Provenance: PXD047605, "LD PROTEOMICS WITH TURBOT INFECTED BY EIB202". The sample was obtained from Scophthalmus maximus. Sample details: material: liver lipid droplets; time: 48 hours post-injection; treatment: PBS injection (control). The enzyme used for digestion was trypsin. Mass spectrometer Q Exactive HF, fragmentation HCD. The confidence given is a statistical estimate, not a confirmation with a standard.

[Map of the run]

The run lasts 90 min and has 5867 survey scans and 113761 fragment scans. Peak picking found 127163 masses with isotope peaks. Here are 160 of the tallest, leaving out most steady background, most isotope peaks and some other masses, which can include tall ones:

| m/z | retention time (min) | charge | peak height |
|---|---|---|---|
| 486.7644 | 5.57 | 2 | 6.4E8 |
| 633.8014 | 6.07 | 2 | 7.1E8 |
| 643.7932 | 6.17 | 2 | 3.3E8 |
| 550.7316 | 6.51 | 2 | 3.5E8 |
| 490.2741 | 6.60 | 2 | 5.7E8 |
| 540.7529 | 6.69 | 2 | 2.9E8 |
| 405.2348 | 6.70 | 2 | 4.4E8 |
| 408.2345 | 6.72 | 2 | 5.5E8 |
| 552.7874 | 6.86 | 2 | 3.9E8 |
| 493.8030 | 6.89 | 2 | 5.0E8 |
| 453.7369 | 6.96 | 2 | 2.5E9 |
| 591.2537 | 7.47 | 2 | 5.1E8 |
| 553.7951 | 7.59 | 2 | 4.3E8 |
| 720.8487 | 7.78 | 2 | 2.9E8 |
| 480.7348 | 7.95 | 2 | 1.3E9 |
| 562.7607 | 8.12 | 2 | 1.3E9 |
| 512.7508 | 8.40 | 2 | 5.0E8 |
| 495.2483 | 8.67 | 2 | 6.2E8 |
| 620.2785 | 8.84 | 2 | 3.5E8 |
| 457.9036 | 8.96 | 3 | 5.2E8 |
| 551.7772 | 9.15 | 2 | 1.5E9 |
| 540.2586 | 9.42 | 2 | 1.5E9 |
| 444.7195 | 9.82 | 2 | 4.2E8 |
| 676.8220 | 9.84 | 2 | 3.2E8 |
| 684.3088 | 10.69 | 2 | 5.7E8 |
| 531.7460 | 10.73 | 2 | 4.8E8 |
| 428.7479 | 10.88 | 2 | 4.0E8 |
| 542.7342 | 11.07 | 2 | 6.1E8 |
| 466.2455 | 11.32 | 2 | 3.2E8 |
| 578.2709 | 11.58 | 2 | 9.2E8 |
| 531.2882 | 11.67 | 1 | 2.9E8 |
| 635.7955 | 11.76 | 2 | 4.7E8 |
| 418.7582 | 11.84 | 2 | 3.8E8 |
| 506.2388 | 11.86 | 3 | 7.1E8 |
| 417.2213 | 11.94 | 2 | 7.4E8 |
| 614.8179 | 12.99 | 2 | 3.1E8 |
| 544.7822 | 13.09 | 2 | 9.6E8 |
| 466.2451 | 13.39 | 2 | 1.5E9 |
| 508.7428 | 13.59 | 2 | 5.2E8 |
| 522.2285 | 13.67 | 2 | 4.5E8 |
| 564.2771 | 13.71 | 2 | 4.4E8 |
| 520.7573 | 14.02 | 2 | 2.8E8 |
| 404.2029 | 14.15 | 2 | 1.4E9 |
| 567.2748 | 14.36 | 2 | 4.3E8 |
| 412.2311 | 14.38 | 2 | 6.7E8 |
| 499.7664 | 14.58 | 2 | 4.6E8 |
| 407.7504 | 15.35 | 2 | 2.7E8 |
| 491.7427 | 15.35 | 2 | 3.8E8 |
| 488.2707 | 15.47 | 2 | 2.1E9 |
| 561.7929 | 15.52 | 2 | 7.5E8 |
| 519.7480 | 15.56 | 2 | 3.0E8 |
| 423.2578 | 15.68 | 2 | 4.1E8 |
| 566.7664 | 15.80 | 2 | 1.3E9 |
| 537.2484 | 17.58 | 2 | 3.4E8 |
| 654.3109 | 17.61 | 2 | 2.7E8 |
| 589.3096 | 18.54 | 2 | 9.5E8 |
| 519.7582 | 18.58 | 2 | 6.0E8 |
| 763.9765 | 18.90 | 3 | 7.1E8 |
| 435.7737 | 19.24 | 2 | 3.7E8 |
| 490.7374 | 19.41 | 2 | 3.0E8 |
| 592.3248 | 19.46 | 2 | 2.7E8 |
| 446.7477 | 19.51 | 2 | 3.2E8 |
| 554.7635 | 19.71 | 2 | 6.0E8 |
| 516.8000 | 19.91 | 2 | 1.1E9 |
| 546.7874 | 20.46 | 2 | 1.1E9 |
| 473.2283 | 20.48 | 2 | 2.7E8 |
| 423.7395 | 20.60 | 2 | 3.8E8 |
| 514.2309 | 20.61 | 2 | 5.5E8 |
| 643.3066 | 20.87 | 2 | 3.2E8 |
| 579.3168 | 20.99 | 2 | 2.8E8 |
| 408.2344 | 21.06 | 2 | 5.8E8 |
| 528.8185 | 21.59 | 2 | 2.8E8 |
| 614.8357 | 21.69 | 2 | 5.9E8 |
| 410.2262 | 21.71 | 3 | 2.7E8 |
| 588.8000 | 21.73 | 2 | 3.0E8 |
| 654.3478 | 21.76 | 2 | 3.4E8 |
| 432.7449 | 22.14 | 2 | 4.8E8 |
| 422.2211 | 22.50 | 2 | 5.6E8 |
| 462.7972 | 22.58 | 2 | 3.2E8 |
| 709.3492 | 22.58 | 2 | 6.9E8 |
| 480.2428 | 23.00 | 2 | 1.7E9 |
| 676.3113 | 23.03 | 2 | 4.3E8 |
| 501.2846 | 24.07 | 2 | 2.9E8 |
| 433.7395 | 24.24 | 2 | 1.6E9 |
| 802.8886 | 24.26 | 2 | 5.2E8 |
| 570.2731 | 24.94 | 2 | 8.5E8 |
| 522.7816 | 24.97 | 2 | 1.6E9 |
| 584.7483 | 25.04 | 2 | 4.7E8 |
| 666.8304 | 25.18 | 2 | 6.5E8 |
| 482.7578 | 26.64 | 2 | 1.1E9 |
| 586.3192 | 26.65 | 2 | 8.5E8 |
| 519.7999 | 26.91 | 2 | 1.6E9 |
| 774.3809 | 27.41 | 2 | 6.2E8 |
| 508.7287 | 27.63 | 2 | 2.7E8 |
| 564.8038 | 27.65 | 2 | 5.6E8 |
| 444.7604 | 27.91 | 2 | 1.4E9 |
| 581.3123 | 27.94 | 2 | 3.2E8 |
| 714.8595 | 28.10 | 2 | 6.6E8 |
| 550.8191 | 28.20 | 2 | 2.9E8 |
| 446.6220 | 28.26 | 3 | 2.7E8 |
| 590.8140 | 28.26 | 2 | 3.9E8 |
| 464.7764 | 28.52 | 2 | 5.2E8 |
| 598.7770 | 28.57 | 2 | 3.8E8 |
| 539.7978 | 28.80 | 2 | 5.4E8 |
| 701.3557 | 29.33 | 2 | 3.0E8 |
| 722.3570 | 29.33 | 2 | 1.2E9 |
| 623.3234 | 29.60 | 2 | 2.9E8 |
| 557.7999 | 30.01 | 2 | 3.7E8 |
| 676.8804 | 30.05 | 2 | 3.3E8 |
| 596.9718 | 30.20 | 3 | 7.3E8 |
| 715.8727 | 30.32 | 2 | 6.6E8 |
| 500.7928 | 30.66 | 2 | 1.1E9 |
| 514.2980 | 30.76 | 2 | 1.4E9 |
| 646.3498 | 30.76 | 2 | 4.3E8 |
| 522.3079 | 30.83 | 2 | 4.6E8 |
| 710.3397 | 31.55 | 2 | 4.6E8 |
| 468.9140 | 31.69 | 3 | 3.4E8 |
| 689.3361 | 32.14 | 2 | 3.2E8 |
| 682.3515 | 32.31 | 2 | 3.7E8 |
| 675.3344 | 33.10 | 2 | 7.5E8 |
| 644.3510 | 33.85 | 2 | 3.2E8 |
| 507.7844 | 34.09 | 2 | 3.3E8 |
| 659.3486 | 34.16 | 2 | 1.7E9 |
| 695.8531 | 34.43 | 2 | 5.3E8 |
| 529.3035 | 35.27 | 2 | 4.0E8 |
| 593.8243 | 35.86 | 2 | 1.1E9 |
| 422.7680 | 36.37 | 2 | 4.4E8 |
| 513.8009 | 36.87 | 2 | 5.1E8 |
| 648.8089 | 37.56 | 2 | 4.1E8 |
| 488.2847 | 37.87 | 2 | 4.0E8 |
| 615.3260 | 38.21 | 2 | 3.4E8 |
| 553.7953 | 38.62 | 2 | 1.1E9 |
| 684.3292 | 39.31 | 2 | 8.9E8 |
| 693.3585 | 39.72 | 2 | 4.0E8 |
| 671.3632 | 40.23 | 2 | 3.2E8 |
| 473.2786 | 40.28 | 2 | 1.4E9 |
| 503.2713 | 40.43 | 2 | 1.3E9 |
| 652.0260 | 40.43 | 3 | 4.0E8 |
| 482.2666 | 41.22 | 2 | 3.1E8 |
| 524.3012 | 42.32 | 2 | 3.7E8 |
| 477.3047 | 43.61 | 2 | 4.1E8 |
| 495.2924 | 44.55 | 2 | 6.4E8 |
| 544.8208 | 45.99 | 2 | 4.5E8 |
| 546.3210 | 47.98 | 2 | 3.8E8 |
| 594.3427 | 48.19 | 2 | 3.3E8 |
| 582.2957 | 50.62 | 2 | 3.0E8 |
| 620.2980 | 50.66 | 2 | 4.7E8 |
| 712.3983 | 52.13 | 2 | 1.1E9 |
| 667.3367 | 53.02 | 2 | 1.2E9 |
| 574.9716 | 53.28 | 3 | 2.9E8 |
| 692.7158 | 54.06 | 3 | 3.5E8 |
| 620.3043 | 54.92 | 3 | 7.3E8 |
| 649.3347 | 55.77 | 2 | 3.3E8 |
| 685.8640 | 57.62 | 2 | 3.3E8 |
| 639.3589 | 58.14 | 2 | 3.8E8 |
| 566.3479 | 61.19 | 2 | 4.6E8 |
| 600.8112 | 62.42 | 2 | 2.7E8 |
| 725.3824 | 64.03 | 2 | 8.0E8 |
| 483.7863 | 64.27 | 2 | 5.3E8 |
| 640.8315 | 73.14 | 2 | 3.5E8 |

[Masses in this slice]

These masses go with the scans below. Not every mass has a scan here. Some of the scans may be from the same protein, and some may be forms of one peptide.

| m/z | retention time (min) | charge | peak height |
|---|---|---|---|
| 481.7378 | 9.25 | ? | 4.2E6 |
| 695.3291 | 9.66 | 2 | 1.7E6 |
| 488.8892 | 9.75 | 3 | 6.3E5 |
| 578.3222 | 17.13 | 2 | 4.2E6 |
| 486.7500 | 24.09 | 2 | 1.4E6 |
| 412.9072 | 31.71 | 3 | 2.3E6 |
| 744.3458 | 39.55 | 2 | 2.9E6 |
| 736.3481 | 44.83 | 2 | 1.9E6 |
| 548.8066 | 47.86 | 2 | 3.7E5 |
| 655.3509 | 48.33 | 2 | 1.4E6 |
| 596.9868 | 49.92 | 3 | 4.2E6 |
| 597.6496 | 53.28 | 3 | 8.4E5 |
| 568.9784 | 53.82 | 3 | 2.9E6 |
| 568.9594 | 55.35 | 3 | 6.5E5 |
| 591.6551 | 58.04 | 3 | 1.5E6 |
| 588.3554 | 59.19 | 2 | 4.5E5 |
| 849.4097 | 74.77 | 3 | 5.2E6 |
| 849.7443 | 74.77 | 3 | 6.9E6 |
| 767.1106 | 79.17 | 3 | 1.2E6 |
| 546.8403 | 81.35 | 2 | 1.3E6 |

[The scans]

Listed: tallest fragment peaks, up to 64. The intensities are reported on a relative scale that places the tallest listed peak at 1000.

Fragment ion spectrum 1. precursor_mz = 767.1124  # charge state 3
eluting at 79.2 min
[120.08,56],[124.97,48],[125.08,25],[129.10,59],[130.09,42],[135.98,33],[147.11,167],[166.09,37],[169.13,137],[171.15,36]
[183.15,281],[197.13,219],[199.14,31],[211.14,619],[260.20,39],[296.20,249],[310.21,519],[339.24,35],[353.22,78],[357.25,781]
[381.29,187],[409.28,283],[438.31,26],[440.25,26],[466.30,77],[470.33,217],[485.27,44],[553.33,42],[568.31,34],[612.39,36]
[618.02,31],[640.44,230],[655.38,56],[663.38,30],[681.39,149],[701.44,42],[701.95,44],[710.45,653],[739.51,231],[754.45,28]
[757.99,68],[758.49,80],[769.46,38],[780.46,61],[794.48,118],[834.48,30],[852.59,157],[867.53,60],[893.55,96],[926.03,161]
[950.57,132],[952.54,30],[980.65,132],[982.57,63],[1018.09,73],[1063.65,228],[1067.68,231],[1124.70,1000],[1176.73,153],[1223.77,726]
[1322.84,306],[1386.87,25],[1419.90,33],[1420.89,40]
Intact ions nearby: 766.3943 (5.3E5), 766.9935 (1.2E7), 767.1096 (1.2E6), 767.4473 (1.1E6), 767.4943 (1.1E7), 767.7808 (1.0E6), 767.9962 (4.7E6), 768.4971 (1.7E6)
Peak assignments:
120.08,imm F
166.09,y1
834.48,b8
926.03,b17 2+
982.57,b18 2+
1018.09,b19 2+
Proposed sequence: IAALSQIHLDRPVPPLELAVF, 45%

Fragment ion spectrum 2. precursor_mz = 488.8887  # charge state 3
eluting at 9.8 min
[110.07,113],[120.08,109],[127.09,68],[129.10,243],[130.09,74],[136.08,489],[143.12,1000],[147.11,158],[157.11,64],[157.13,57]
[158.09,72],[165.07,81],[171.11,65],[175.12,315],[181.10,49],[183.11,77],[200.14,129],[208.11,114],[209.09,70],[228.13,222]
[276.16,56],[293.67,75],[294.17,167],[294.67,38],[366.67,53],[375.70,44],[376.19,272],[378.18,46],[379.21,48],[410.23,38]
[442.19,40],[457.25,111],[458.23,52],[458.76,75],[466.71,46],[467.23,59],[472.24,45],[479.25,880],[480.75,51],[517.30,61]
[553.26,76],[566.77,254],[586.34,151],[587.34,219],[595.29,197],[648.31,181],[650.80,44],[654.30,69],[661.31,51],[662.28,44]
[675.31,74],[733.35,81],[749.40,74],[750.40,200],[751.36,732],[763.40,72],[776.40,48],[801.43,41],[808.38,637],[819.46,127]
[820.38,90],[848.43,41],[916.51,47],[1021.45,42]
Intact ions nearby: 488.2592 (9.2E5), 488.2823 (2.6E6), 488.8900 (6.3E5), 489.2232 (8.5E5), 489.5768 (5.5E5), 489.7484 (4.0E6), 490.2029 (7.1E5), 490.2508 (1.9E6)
Peak assignments:
110.07,imm H
120.08,imm F
157.11,y1-H2O
158.09,y1-NH3
175.12,y1
366.67,y6 2+
378.18,y10 3+
379.21,y3
466.71,y8 2+
566.77,y10 2+
595.29,y5
650.80,y12-NH3 2+
662.28,b6
Proposed sequence: M[+15.9949]QGSLEAHTN[+0.9840]GFR, 75%

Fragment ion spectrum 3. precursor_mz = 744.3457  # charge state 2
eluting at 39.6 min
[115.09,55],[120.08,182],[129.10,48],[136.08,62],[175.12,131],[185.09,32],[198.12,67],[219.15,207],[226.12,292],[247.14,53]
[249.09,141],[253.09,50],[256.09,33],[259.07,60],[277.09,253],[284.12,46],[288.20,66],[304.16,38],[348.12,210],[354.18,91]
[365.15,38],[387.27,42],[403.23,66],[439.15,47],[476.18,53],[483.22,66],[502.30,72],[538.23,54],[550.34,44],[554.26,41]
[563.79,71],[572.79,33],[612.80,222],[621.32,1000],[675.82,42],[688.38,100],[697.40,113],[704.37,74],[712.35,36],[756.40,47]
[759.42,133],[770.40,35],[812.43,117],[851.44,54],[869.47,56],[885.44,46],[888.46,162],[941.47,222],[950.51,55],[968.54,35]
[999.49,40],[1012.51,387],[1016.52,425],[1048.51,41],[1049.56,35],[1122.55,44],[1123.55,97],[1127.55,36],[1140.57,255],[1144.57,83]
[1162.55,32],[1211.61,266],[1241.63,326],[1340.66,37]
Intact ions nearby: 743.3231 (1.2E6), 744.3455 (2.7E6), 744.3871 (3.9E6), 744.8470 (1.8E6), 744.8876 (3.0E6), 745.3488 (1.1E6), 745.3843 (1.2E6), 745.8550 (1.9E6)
Peak assignments:
120.08,imm F
136.08,imm Y
175.12,y1
249.09,a2
259.07,b2-H2O
277.09,b2
284.12,b3-CH4SO
288.20,y2
348.12,b3
387.27,y3
476.18,b4
483.22,b5-CH4SO
550.34,y4
697.40,y5
712.35,parent-CH4SO 2+
812.43,y6
941.47,y7
1012.51,y8
1122.55,y9-H2O
1123.55,y9-NH3
1140.57,y9
1211.61,y10
1340.66,y11
Proposed sequence: M[+15.9949]EAQAEDFYVLR, 99%

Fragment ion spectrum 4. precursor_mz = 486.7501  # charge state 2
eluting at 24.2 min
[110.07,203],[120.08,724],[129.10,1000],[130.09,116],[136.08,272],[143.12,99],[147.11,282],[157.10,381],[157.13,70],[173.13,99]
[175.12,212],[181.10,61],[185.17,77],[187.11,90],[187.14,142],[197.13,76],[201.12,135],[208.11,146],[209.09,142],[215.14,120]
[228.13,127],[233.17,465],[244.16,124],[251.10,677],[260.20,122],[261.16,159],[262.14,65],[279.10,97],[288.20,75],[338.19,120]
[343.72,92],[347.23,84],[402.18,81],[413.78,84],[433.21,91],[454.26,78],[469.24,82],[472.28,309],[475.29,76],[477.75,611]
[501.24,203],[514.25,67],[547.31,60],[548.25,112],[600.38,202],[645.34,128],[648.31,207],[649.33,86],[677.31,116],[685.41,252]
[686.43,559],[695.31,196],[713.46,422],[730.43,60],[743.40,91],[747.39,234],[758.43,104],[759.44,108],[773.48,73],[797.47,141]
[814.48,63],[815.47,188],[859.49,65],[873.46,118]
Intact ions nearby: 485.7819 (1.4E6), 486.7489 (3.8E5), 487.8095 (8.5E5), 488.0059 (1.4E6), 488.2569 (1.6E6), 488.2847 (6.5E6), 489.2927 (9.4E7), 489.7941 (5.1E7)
Peak assignments:
120.08,imm F
136.08,imm Y
175.12,y1
208.11,b2-H2O
209.09,b2-NH3
338.19,y2
477.75,parent-H2O 2+
501.24,y3
648.31,y4
747.39,y5
Proposed sequence: QPVFYYR, 85%

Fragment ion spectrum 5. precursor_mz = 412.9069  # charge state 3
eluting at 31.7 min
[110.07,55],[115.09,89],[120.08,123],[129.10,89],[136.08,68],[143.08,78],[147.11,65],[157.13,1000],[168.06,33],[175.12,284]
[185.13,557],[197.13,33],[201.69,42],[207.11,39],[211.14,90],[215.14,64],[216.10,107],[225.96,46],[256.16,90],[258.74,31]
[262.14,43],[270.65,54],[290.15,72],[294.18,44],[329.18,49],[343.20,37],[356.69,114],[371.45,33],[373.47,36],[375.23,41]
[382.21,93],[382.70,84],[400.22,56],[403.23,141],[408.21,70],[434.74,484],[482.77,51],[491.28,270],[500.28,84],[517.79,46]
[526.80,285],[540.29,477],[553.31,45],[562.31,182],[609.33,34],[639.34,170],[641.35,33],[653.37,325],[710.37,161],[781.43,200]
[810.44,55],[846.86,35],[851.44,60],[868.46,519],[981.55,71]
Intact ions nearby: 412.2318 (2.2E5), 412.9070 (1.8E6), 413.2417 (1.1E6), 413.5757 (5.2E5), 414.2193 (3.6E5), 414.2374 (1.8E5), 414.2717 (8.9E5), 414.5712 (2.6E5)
Peak assignments:
110.07,imm H
115.09,int(AA-CO)
143.08,int(AA)
157.13,a2
175.12,y1
185.13,b2
216.10,int(SQ)
256.16,b3
270.65,y4 2+
290.15,y2
329.18,int(LSQ)
382.21,y6-H2O 2+
382.70,y6-NH3 2+
400.22,int(ALSQ)
403.23,y3
434.74,y7 2+
491.28,y8 2+
517.79,y9-H2O 2+
526.80,y9 2+
540.29,y4
553.31,y10-H2O 2+
562.31,y10 2+
653.37,y5
781.43,y6
851.44,y7-NH3
868.46,y7
981.55,y8
Proposed sequence: IAALSQIHLDR, 99%

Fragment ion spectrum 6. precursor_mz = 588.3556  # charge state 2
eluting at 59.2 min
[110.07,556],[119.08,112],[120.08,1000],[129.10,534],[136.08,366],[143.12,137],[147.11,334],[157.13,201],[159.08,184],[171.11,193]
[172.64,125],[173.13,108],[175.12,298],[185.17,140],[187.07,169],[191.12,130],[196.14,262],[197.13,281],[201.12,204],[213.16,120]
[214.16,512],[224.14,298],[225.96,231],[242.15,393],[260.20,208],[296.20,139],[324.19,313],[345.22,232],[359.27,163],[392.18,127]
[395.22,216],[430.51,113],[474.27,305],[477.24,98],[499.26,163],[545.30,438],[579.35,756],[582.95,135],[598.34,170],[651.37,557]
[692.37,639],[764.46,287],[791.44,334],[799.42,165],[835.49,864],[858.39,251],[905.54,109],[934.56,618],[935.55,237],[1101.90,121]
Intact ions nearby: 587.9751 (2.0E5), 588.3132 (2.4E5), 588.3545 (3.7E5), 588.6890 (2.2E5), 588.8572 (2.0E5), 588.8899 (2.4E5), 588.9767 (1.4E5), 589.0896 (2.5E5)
Peak assignments:
129.10,y1-H2O
136.08,imm Y
143.12,int(VA-CO)
147.11,y1
171.11,int(VA)
185.17,int(LV-CO)
213.16,int(LV)
214.16,a2
224.14,b2-H2O
242.15,b2
260.20,y2
324.19,b3-NH3
359.27,y3
392.18,int(YEV)
395.22,b4-NH3
579.35,parent-H2O 2+
651.37,y5
764.46,y6
799.42,b7-H2O
835.49,y7
934.56,y8
Proposed sequence: QLVAIYEVLK, 99%

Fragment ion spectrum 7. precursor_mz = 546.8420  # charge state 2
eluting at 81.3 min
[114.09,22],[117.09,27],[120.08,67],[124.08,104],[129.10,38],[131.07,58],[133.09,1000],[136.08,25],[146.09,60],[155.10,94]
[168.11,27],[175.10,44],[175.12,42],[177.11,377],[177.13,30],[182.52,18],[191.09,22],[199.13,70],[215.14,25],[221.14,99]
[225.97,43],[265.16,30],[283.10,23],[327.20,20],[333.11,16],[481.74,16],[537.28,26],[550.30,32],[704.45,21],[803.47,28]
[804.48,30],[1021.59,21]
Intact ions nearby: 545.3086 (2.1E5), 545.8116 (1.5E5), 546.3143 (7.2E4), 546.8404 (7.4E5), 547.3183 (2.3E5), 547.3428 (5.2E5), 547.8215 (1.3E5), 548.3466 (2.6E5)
Peak assignments: -
Proposed sequence: no confident match

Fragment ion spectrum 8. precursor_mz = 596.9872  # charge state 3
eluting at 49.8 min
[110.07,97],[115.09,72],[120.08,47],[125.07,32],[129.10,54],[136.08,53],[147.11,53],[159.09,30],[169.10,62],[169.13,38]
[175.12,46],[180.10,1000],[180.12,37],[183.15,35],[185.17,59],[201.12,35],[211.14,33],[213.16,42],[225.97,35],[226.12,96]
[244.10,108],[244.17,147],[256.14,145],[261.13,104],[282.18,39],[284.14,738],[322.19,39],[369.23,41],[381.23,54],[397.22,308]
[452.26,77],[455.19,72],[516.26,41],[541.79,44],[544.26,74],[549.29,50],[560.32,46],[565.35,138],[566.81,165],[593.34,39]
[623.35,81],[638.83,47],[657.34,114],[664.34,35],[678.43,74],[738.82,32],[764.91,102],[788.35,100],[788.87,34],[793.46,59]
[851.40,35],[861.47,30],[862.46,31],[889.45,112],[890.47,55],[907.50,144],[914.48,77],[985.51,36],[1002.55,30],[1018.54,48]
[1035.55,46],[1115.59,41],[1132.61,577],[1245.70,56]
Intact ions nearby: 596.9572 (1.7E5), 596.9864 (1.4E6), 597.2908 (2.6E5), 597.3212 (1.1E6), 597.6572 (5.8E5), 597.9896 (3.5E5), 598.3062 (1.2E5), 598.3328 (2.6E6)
Peak assignments:
110.07,imm H
129.10,y1-H2O
147.11,y1
159.09,imm W
244.17,y2
261.13,b2
322.19,int(LAH)
381.23,y3
397.22,int(PWI)
452.26,y4
455.19,int(PQND)
544.26,b4
565.35,y5
566.81,y10 2+
593.34,b5-CH4SO
623.35,y11 2+
657.34,b5
678.43,y6
764.91,y13 2+
793.46,y7
890.47,y8-NH3
907.50,y8
1018.54,y9-NH3
1035.55,y9
1115.59,y10-NH3
1132.61,y10
1245.70,y11
Proposed sequence: LM[+15.9949]PWIPQNDLLAHPK, 99%

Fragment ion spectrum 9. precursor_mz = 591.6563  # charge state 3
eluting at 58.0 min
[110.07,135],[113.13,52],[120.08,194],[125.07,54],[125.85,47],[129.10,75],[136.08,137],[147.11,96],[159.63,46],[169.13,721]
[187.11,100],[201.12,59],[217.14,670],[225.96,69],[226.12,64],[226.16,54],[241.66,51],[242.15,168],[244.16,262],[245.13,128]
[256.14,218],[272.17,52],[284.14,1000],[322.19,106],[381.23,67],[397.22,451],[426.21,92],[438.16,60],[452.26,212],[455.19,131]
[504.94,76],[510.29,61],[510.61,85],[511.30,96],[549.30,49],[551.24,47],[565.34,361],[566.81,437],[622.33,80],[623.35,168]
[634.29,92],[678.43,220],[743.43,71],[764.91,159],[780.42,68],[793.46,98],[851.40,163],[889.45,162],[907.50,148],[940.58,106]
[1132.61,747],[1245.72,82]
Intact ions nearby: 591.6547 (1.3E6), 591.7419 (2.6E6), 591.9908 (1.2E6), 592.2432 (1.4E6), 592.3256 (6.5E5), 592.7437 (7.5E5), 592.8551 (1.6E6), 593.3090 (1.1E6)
Relative to scan 8, the neutral mass is about 15.99 Da lighter. The peaks in common include that scan's y5, y6, y7, y8, y10, y10 2+, y11 2+ and y13 2+. Shifted by that mass: that scan's b2 to 245.13.
Peak assignments:
110.07,imm H
129.10,y1-H2O
147.11,y1
217.14,a2
226.12,int(PQ)
226.16,y2-H2O
244.16,y2
245.13,b2
256.14,int(PW-CO)
284.14,int(PW)
322.19,int(LAH)
381.23,y3
397.22,y7 2+
452.26,y4
455.19,int(PQND)
565.34,y5
566.81,y10 2+
622.33,int(PWIPQ)
623.35,y11 2+
678.43,y6
764.91,y13 2+
793.46,y7
907.50,y8
1132.61,y10
Proposed sequence: LMPWIPQNDLLAHPK, 99%

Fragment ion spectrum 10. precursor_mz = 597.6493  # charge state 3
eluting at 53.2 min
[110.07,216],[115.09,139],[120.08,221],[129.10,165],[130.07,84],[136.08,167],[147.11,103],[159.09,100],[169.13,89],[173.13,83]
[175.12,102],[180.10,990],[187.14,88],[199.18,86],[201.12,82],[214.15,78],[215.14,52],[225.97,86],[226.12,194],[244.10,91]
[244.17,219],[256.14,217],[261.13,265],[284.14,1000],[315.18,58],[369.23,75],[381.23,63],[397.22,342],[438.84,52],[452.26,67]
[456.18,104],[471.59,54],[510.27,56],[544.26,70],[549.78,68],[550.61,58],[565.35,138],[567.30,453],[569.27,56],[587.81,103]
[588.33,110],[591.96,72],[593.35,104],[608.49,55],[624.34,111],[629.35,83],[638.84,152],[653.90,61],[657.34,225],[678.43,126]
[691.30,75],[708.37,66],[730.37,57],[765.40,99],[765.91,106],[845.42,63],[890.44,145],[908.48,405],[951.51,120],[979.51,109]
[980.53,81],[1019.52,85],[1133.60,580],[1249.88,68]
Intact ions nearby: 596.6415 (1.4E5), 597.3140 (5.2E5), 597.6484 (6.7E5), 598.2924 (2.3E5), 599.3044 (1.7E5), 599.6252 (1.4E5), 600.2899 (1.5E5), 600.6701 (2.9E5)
Peak assignments:
110.07,imm H
129.10,y1-H2O
147.11,y1
159.09,imm W
244.17,y2
261.13,b2
381.23,y3
397.22,int(PWI)
452.26,y4
456.18,int(PQN[+0.9840]D)
510.27,y9-NH3 2+
544.26,b4
565.35,y5
567.30,y10 2+
593.35,b5-CH4SO
629.35,a5
657.34,b5
678.43,y6
708.37,y12-NH3 2+
765.40,y13 2+
908.48,y8
1019.52,y9-NH3
1133.60,y10
Proposed sequence: LM[+15.9949]PWIPQN[+0.9840]DLLAHPK picked at isotope +1, 90%

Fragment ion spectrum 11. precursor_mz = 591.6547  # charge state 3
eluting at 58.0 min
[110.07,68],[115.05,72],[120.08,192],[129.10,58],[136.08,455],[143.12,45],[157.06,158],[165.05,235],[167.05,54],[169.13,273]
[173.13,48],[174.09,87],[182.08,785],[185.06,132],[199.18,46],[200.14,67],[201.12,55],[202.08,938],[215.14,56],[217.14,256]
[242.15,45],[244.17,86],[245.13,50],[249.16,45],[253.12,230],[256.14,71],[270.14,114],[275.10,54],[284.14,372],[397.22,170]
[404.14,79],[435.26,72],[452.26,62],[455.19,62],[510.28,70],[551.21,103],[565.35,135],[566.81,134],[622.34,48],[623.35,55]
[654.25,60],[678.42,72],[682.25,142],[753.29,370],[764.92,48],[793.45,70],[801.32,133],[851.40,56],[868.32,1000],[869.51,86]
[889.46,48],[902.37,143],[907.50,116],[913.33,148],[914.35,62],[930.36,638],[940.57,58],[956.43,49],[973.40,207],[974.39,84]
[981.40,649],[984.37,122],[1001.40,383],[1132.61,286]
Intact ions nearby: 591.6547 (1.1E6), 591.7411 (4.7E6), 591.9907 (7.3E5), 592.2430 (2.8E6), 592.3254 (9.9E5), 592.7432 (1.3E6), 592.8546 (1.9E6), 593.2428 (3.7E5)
Same precursor as scan 9 and at about the same time. Recurring here: that scan's y4, y5, y6, y8, y10, y10 2+, y11 2+ and y13 2+.
Peak assignments:
110.07,imm H
129.10,y1-H2O
217.14,a2
244.17,y2
245.13,b2
452.26,y4
510.28,y13 3+
565.35,y5
566.81,y10 2+
623.35,y11 2+
678.42,y6
764.92,y13 2+
907.50,y8
1132.61,y10
Proposed sequence: LMPWIPQNDLLAHPK, 90%

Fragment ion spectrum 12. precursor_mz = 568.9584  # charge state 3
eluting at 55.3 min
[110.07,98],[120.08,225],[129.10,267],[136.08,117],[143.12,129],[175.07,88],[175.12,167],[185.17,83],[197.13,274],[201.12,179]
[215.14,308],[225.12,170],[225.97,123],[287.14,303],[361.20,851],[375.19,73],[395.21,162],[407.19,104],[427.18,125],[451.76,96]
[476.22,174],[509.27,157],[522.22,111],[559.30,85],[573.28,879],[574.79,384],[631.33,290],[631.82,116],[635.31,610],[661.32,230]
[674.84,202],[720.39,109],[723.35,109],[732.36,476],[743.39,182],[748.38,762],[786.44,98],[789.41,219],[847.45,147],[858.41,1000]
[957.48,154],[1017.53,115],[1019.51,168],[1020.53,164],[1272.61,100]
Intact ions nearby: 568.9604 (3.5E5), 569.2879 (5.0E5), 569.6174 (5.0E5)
Peak assignments:
136.08,imm Y
175.12,y1
287.14,y4 2+
361.20,y2
407.19,b3
476.22,y3
522.22,b4
573.28,y4
635.31,b5
720.39,a6
743.39,y6
748.38,b6
847.45,b7
858.41,y7
957.48,y8
1019.51,b9
Proposed sequence: KYDDILVN[+0.9840]GLPDWR, 99%

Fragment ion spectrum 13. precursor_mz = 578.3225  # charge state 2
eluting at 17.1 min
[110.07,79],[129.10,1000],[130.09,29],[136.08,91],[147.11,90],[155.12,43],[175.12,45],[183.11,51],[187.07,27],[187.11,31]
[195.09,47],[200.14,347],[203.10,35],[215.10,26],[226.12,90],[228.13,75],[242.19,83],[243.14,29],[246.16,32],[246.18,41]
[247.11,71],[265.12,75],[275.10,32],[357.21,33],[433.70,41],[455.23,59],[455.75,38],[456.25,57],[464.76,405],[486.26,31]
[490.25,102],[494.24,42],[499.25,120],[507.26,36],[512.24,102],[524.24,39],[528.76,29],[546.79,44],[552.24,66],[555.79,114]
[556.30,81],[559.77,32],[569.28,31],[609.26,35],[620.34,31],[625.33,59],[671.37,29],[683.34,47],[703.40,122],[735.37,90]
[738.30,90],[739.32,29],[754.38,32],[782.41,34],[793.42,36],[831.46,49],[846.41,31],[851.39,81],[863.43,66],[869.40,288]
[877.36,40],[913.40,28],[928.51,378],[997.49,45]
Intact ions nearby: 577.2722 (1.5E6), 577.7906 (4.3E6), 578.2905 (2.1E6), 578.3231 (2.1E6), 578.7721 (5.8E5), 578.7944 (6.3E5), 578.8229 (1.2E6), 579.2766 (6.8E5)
Peak assignments:
129.10,y1-H2O
130.09,y1-NH3
147.11,y1
200.14,a2
228.13,b2
246.18,y2
357.21,y3-H2O
455.75,y8-H2O 2+
456.25,y8-NH3 2+
464.76,y8 2+
486.26,y4-NH3
683.34,int(PQTVQE)
703.40,y6
831.46,y7
928.51,y8
Proposed sequence: NLPQTVQEVK, 99%

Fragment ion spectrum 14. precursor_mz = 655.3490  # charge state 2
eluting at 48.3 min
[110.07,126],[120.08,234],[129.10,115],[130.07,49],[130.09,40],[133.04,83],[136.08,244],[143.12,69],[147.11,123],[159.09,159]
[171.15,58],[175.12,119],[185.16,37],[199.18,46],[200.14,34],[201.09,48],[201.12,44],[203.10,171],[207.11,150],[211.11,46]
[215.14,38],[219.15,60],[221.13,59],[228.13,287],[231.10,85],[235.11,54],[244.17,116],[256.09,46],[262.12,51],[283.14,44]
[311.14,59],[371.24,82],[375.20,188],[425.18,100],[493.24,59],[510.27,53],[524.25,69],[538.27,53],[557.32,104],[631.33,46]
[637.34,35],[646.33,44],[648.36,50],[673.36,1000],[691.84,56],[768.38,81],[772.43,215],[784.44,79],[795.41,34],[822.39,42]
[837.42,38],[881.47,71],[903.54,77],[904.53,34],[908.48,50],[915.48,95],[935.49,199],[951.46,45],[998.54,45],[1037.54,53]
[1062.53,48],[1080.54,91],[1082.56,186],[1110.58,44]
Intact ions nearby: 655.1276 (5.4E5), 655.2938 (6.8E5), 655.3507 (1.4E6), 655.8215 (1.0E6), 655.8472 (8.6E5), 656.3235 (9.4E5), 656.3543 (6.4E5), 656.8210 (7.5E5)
Peak assignments:
120.08,imm F
136.08,imm Y
175.12,y1
200.14,a2
201.12,int(SL)
211.11,b2-NH3
228.13,b2
262.12,int(NF)
283.14,int(FY-CO)
311.14,int(FY)
375.20,b3
425.18,int(NFY)
510.27,a4
524.25,int(NFYV)
538.27,b4
637.34,b5
673.36,y7
772.43,y8
935.49,y9
1082.56,y10
Proposed sequence: INFYVPGSSLGR, 90%

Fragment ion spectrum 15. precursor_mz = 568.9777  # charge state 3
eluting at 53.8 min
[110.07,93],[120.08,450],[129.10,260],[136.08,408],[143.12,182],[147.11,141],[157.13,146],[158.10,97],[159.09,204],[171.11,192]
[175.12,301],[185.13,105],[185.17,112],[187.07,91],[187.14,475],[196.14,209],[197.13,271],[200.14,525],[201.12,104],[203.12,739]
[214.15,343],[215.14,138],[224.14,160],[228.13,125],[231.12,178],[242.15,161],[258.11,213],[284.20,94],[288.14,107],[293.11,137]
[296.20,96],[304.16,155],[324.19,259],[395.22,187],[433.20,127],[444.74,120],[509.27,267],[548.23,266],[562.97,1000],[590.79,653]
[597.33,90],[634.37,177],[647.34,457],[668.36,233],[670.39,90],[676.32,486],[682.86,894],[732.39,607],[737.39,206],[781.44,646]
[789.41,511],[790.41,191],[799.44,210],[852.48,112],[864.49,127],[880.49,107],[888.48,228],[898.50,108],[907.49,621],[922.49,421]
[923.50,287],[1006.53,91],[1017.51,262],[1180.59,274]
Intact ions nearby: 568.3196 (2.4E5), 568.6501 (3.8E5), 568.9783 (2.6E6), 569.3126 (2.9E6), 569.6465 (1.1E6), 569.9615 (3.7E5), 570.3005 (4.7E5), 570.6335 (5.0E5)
Against scan 6, the neutral mass is about 529.21 Da heavier. The peaks in common include scan 6's b2. Shifted by that mass: that scan's y1 to 676.32 (y5 here), y2 to 789.41 (y6 here), y3 to 888.48 (y7 here), y5 to 1180.59 (y9 here).
Peak assignments:
136.08,imm Y
143.12,int(VA-CO)
157.13,int(AI-CO)
171.11,int(VA)
175.12,y1
185.13,int(AI)
214.15,a2
224.14,b2-H2O
242.15,b2
284.20,int(LVA)
293.11,int(YE)
304.16,y2
324.19,b3-NH3
395.22,b4-NH3
433.20,y3
444.74,y7 2+
509.27,y8 2+
548.23,y4
562.97,parent-H2O 3+
590.79,y9 2+
647.34,y10 2+
670.39,b6-H2O
676.32,y5
682.86,y11 2+
732.39,y12 2+
789.41,y6
799.44,b7-H2O
888.48,y7
898.50,b8-H2O
1017.51,y8
1180.59,y9
Proposed sequence: QLVAIYEVLKDEER, 99%

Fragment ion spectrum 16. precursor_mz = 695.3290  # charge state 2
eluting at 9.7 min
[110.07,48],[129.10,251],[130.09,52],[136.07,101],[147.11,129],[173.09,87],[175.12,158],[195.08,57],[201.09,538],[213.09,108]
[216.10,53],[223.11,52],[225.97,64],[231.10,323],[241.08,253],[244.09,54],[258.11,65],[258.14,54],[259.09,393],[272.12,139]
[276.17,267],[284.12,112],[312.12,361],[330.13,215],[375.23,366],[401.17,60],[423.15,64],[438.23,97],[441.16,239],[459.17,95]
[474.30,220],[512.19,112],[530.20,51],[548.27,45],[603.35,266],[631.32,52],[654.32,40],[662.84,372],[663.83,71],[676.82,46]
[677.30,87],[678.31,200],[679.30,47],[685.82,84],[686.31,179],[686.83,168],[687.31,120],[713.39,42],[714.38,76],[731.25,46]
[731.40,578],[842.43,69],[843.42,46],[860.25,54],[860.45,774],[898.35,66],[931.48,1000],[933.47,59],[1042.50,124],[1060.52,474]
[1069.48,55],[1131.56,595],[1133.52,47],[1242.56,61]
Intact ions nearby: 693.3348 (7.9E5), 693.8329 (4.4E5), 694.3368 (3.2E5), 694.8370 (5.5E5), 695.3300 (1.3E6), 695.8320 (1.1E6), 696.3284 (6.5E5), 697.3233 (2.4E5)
Peak assignments:
173.09,int(EA-CO)
175.12,y1
201.09,int(EA)
231.10,a2
241.08,b2-H2O
258.11,int(EQ)
259.09,b2
272.12,int(AEA)
276.17,y2
312.12,b3-H2O
330.13,b3
375.23,y3
401.17,int(EAEA)
441.16,b4-H2O
459.17,b4
474.30,y4
512.19,b5-H2O
603.35,y5
714.38,y6-NH3
731.40,y6
842.43,y7-H2O
843.42,y7-NH3
860.45,y7
931.48,y8
1060.52,y9
1131.56,y10
Proposed sequence: EEAEAEQEVVTR, 99%

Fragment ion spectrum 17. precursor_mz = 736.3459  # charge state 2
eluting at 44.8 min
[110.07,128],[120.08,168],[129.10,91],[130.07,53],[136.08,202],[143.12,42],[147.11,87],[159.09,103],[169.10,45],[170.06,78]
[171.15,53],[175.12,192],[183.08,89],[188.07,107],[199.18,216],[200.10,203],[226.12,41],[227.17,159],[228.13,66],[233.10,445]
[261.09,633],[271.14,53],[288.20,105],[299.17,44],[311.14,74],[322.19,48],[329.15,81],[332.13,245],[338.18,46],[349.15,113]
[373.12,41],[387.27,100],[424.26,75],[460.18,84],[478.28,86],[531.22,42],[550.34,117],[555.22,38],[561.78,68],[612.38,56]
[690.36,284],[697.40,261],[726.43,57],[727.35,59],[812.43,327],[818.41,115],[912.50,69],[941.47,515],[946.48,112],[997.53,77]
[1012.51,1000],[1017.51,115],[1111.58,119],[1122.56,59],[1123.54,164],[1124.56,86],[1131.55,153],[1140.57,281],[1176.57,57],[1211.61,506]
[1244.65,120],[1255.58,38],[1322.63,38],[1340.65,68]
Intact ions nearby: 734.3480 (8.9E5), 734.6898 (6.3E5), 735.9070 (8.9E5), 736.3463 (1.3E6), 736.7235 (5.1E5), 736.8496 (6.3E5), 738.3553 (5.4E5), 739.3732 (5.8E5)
Against scan 3, the neutral mass is about 16.00 Da lighter. The peaks in common include that scan's y4, y5, y6, y7, y8, y9, y10 and y11. Moved by the same mass: scan 3's b2 to 261.09, b3 to 332.13.
Peak assignments:
120.08,imm F
136.08,imm Y
175.12,y1
200.10,int(AQ)
233.10,a2
261.09,b2
271.14,int(AQA)
288.20,y2
311.14,int(EAQ-H2O)
329.15,int(EAQ)
332.13,b3
387.27,y3
531.22,b5
550.34,y4
561.78,y9-H2O 2+
697.40,y5
812.43,y6
941.47,y7
1012.51,y8
1122.56,y9-H2O
1123.54,y9-NH3
1140.57,y9
1211.61,y10
1322.63,y11-H2O
1340.65,y11
Proposed sequence: MEAQAEDFYVLR, 99%

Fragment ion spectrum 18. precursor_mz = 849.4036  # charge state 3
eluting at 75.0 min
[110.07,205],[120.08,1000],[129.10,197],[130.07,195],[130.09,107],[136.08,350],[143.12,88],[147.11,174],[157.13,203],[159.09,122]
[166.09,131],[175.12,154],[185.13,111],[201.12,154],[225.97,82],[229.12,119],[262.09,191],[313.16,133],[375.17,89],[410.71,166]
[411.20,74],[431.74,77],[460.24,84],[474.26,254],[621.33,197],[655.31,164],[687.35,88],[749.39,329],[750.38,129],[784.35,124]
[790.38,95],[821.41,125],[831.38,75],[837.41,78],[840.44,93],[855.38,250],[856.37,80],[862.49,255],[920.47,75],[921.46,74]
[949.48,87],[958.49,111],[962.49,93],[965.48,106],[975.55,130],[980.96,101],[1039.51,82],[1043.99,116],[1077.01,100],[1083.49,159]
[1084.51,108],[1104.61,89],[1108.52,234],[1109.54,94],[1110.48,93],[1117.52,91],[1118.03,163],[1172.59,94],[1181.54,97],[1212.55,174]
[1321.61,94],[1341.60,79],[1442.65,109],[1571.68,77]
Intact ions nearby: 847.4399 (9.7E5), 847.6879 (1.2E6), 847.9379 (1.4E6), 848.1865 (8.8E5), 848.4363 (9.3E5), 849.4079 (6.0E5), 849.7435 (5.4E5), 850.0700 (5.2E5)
Peak assignments:
110.07,imm H
129.10,y1-H2O
130.09,y1-NH3
136.08,imm Y
147.11,y1
431.74,b8 2+
621.33,b6
655.31,y5
749.39,b7
784.35,y6
855.38,y7
862.49,b8
975.55,b9
1083.49,y9
1104.61,b10
1212.55,y10
1571.68,y13
Proposed sequence: AHADLLQLLETEEDLAESEEYK, 90%

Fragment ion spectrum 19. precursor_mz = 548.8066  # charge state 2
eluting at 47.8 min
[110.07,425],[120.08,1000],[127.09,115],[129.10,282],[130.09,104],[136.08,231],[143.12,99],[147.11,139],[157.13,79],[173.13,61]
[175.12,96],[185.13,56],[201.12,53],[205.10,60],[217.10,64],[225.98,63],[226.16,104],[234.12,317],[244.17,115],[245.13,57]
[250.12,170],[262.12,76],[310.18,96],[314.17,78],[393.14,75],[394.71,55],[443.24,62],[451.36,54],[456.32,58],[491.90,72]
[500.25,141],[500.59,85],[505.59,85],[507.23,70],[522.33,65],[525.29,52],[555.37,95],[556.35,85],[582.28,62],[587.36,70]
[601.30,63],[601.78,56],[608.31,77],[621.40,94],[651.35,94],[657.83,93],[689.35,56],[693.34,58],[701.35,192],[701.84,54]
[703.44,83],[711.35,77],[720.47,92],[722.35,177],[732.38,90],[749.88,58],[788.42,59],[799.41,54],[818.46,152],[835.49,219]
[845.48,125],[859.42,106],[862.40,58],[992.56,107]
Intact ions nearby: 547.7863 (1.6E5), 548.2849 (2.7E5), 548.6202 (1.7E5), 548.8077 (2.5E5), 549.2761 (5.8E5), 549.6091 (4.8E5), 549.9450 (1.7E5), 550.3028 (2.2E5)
Peak assignments:
120.08,imm F
129.10,y1-H2O
130.09,y1-NH3
136.08,imm Y
147.11,y1
234.12,a2
262.12,b2
310.18,y2
314.17,int(DVV)
522.33,y4
621.40,y5
703.44,y6-NH3
720.47,y6
835.49,y7
Proposed sequence: NFDVVIVYK, 99%

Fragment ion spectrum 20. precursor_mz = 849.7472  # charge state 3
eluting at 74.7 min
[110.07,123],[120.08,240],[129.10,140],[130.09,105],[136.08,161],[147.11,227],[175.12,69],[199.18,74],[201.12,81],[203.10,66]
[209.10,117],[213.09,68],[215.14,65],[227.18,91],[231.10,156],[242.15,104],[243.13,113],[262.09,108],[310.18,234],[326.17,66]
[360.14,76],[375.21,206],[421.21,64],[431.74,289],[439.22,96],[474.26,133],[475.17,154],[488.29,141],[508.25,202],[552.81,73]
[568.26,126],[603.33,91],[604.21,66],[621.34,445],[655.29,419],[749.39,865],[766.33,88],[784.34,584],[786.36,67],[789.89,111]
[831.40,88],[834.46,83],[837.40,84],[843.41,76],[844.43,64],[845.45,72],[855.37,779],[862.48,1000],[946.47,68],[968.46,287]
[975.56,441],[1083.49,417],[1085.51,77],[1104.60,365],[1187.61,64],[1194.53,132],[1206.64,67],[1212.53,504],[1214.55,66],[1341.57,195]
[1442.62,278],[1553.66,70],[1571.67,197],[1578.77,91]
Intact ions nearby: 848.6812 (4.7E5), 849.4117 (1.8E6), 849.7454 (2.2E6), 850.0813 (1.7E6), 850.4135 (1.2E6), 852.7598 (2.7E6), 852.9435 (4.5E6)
Peak assignments:
110.07,imm H
129.10,y1-H2O
130.09,y1-NH3
136.08,imm Y
147.11,y1
199.18,int(LL-CO)
203.10,int(ET-CO)
209.10,b2
213.09,int(ET-H2O)
215.14,int(LE-CO)
227.18,int(LL)
231.10,int(ET)
242.15,int(LQ)
243.13,int(LE)
310.18,y2
360.14,int(ETE)
421.21,y3-H2O
431.74,b8 2+
439.22,y3
475.17,int(TEED)
488.29,b9 2+
508.25,b5
552.81,b10 2+
568.26,y4
603.33,b11 2+
621.34,b6
655.29,y5
749.39,b7
766.33,y6-H2O
784.34,y6
789.89,b14 2+
843.41,parent-H2O 3+
845.45,b8-NH3
855.37,y7
862.48,b8
946.47,b17 2+
968.46,y8
975.56,b9
1083.49,y9
1104.60,b10
1212.53,y10
1341.57,y11
1442.62,y12
1553.66,y13-H2O
1571.67,y13
1578.77,b14
Proposed sequence: AHADLLQLLETEEDLAESEEYK picked at isotope +1, 99%

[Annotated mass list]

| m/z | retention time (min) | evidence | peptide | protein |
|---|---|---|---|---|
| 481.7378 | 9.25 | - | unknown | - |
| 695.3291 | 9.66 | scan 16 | EEAEAEQEVVTR | DnaJ homolog subfamily C member 1 (A0A2U9BI90) |
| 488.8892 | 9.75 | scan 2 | M[+15.9949]QGSLEAHTN[+0.9840]GFR (uncertain) | FACT complex subunit (A0A2U9AZW5), if the peptide is right |
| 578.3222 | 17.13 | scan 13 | NLPQTVQEVK | DnaJ homolog subfamily C member 1 (A0A2U9BI90) |
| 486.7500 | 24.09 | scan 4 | QPVFYYR | DnaJ homolog subfamily C member 1 (A0A2U9BI90) |
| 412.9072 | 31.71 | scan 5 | IAALSQIHLDR | UDP-glucuronosyltransferase (A0A2U9CAT2) |
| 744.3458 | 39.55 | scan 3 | M[+15.9949]EAQAEDFYVLR | Tubulin-specific chaperone A (A0A2U9BA39) |
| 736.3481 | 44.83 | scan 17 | MEAQAEDFYVLR | Tubulin-specific chaperone A (A0A2U9BA39) |
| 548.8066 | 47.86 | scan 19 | NFDVVIVYK | FACT complex subunit (A0A2U9AZW5) |
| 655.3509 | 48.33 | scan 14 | INFYVPGSSLGR | FACT complex subunit (A0A2U9AZW5) |
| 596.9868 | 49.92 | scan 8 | LM[+15.9949]PWIPQNDLLAHPK | UDP-glucuronosyltransferase (A0A2U9CAT2) |
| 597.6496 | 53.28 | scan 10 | LM[+15.9949]PWIPQN[+0.9840]DLLAHPK picked at isotope +1 | UDP-glucuronosyltransferase (A0A2U9CAT2) |
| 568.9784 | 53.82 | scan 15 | QLVAIYEVLKDEER | DnaJ homolog subfamily C member 1 (A0A2U9BI90) |
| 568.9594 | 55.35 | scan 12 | KYDDILVN[+0.9840]GLPDWR | DnaJ homolog subfamily C member 1 (A0A2U9BI90) |
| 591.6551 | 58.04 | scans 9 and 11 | LMPWIPQNDLLAHPK | UDP-glucuronosyltransferase (A0A2U9CAT2) |
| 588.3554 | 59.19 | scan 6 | QLVAIYEVLK | DnaJ homolog subfamily C member 1 (A0A2U9BI90) |
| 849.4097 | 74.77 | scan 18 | AHADLLQLLETEEDLAESEEYK | Tubulin-specific chaperone A (A0A2U9BA39) |
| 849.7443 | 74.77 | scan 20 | AHADLLQLLETEEDLAESEEYK picked at isotope +1 | Tubulin-specific chaperone A (A0A2U9BA39) |
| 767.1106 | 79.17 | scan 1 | IAALSQIHLDRPVPPLELAVF (only a guess) | UDP-glucuronosyltransferase (A0A2U9CAT2), if the peptide is right |
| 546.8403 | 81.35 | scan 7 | unknown | - |

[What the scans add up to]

- Scans 3, 17, 18 and 20: 2 peptides of Tubulin-specific chaperone A (SMAX5B_017016, A0A2U9BA39). These scans cover residues 160-171 and 194-215 of its 228 residues.
- Scans 4, 6, 12, 13, 15 and 16: 6 peptides of DnaJ homolog subfamily C member 1 (SMAX5B_009517, A0A2U9BI90). These scans cover residues 217-230, 233-253, 345-354 and 369-380 of its 641 residues.
- Scans 5, 8, 9, 10 and 11: 2 peptides of UDP-glucuronosyltransferase (SMAX5B_006736, A0A2U9CAT2). These scans cover residues 350-364 and 439-449 of its 527 residues. Scan 1 may belong here too.
- Scans 14 and 19: 2 peptides of FACT complex subunit (SMAX5B_019756, A0A2U9AZW5). These scans cover residues 571-582 and 855-863 of its 1224 residues. Scan 2 may belong here too.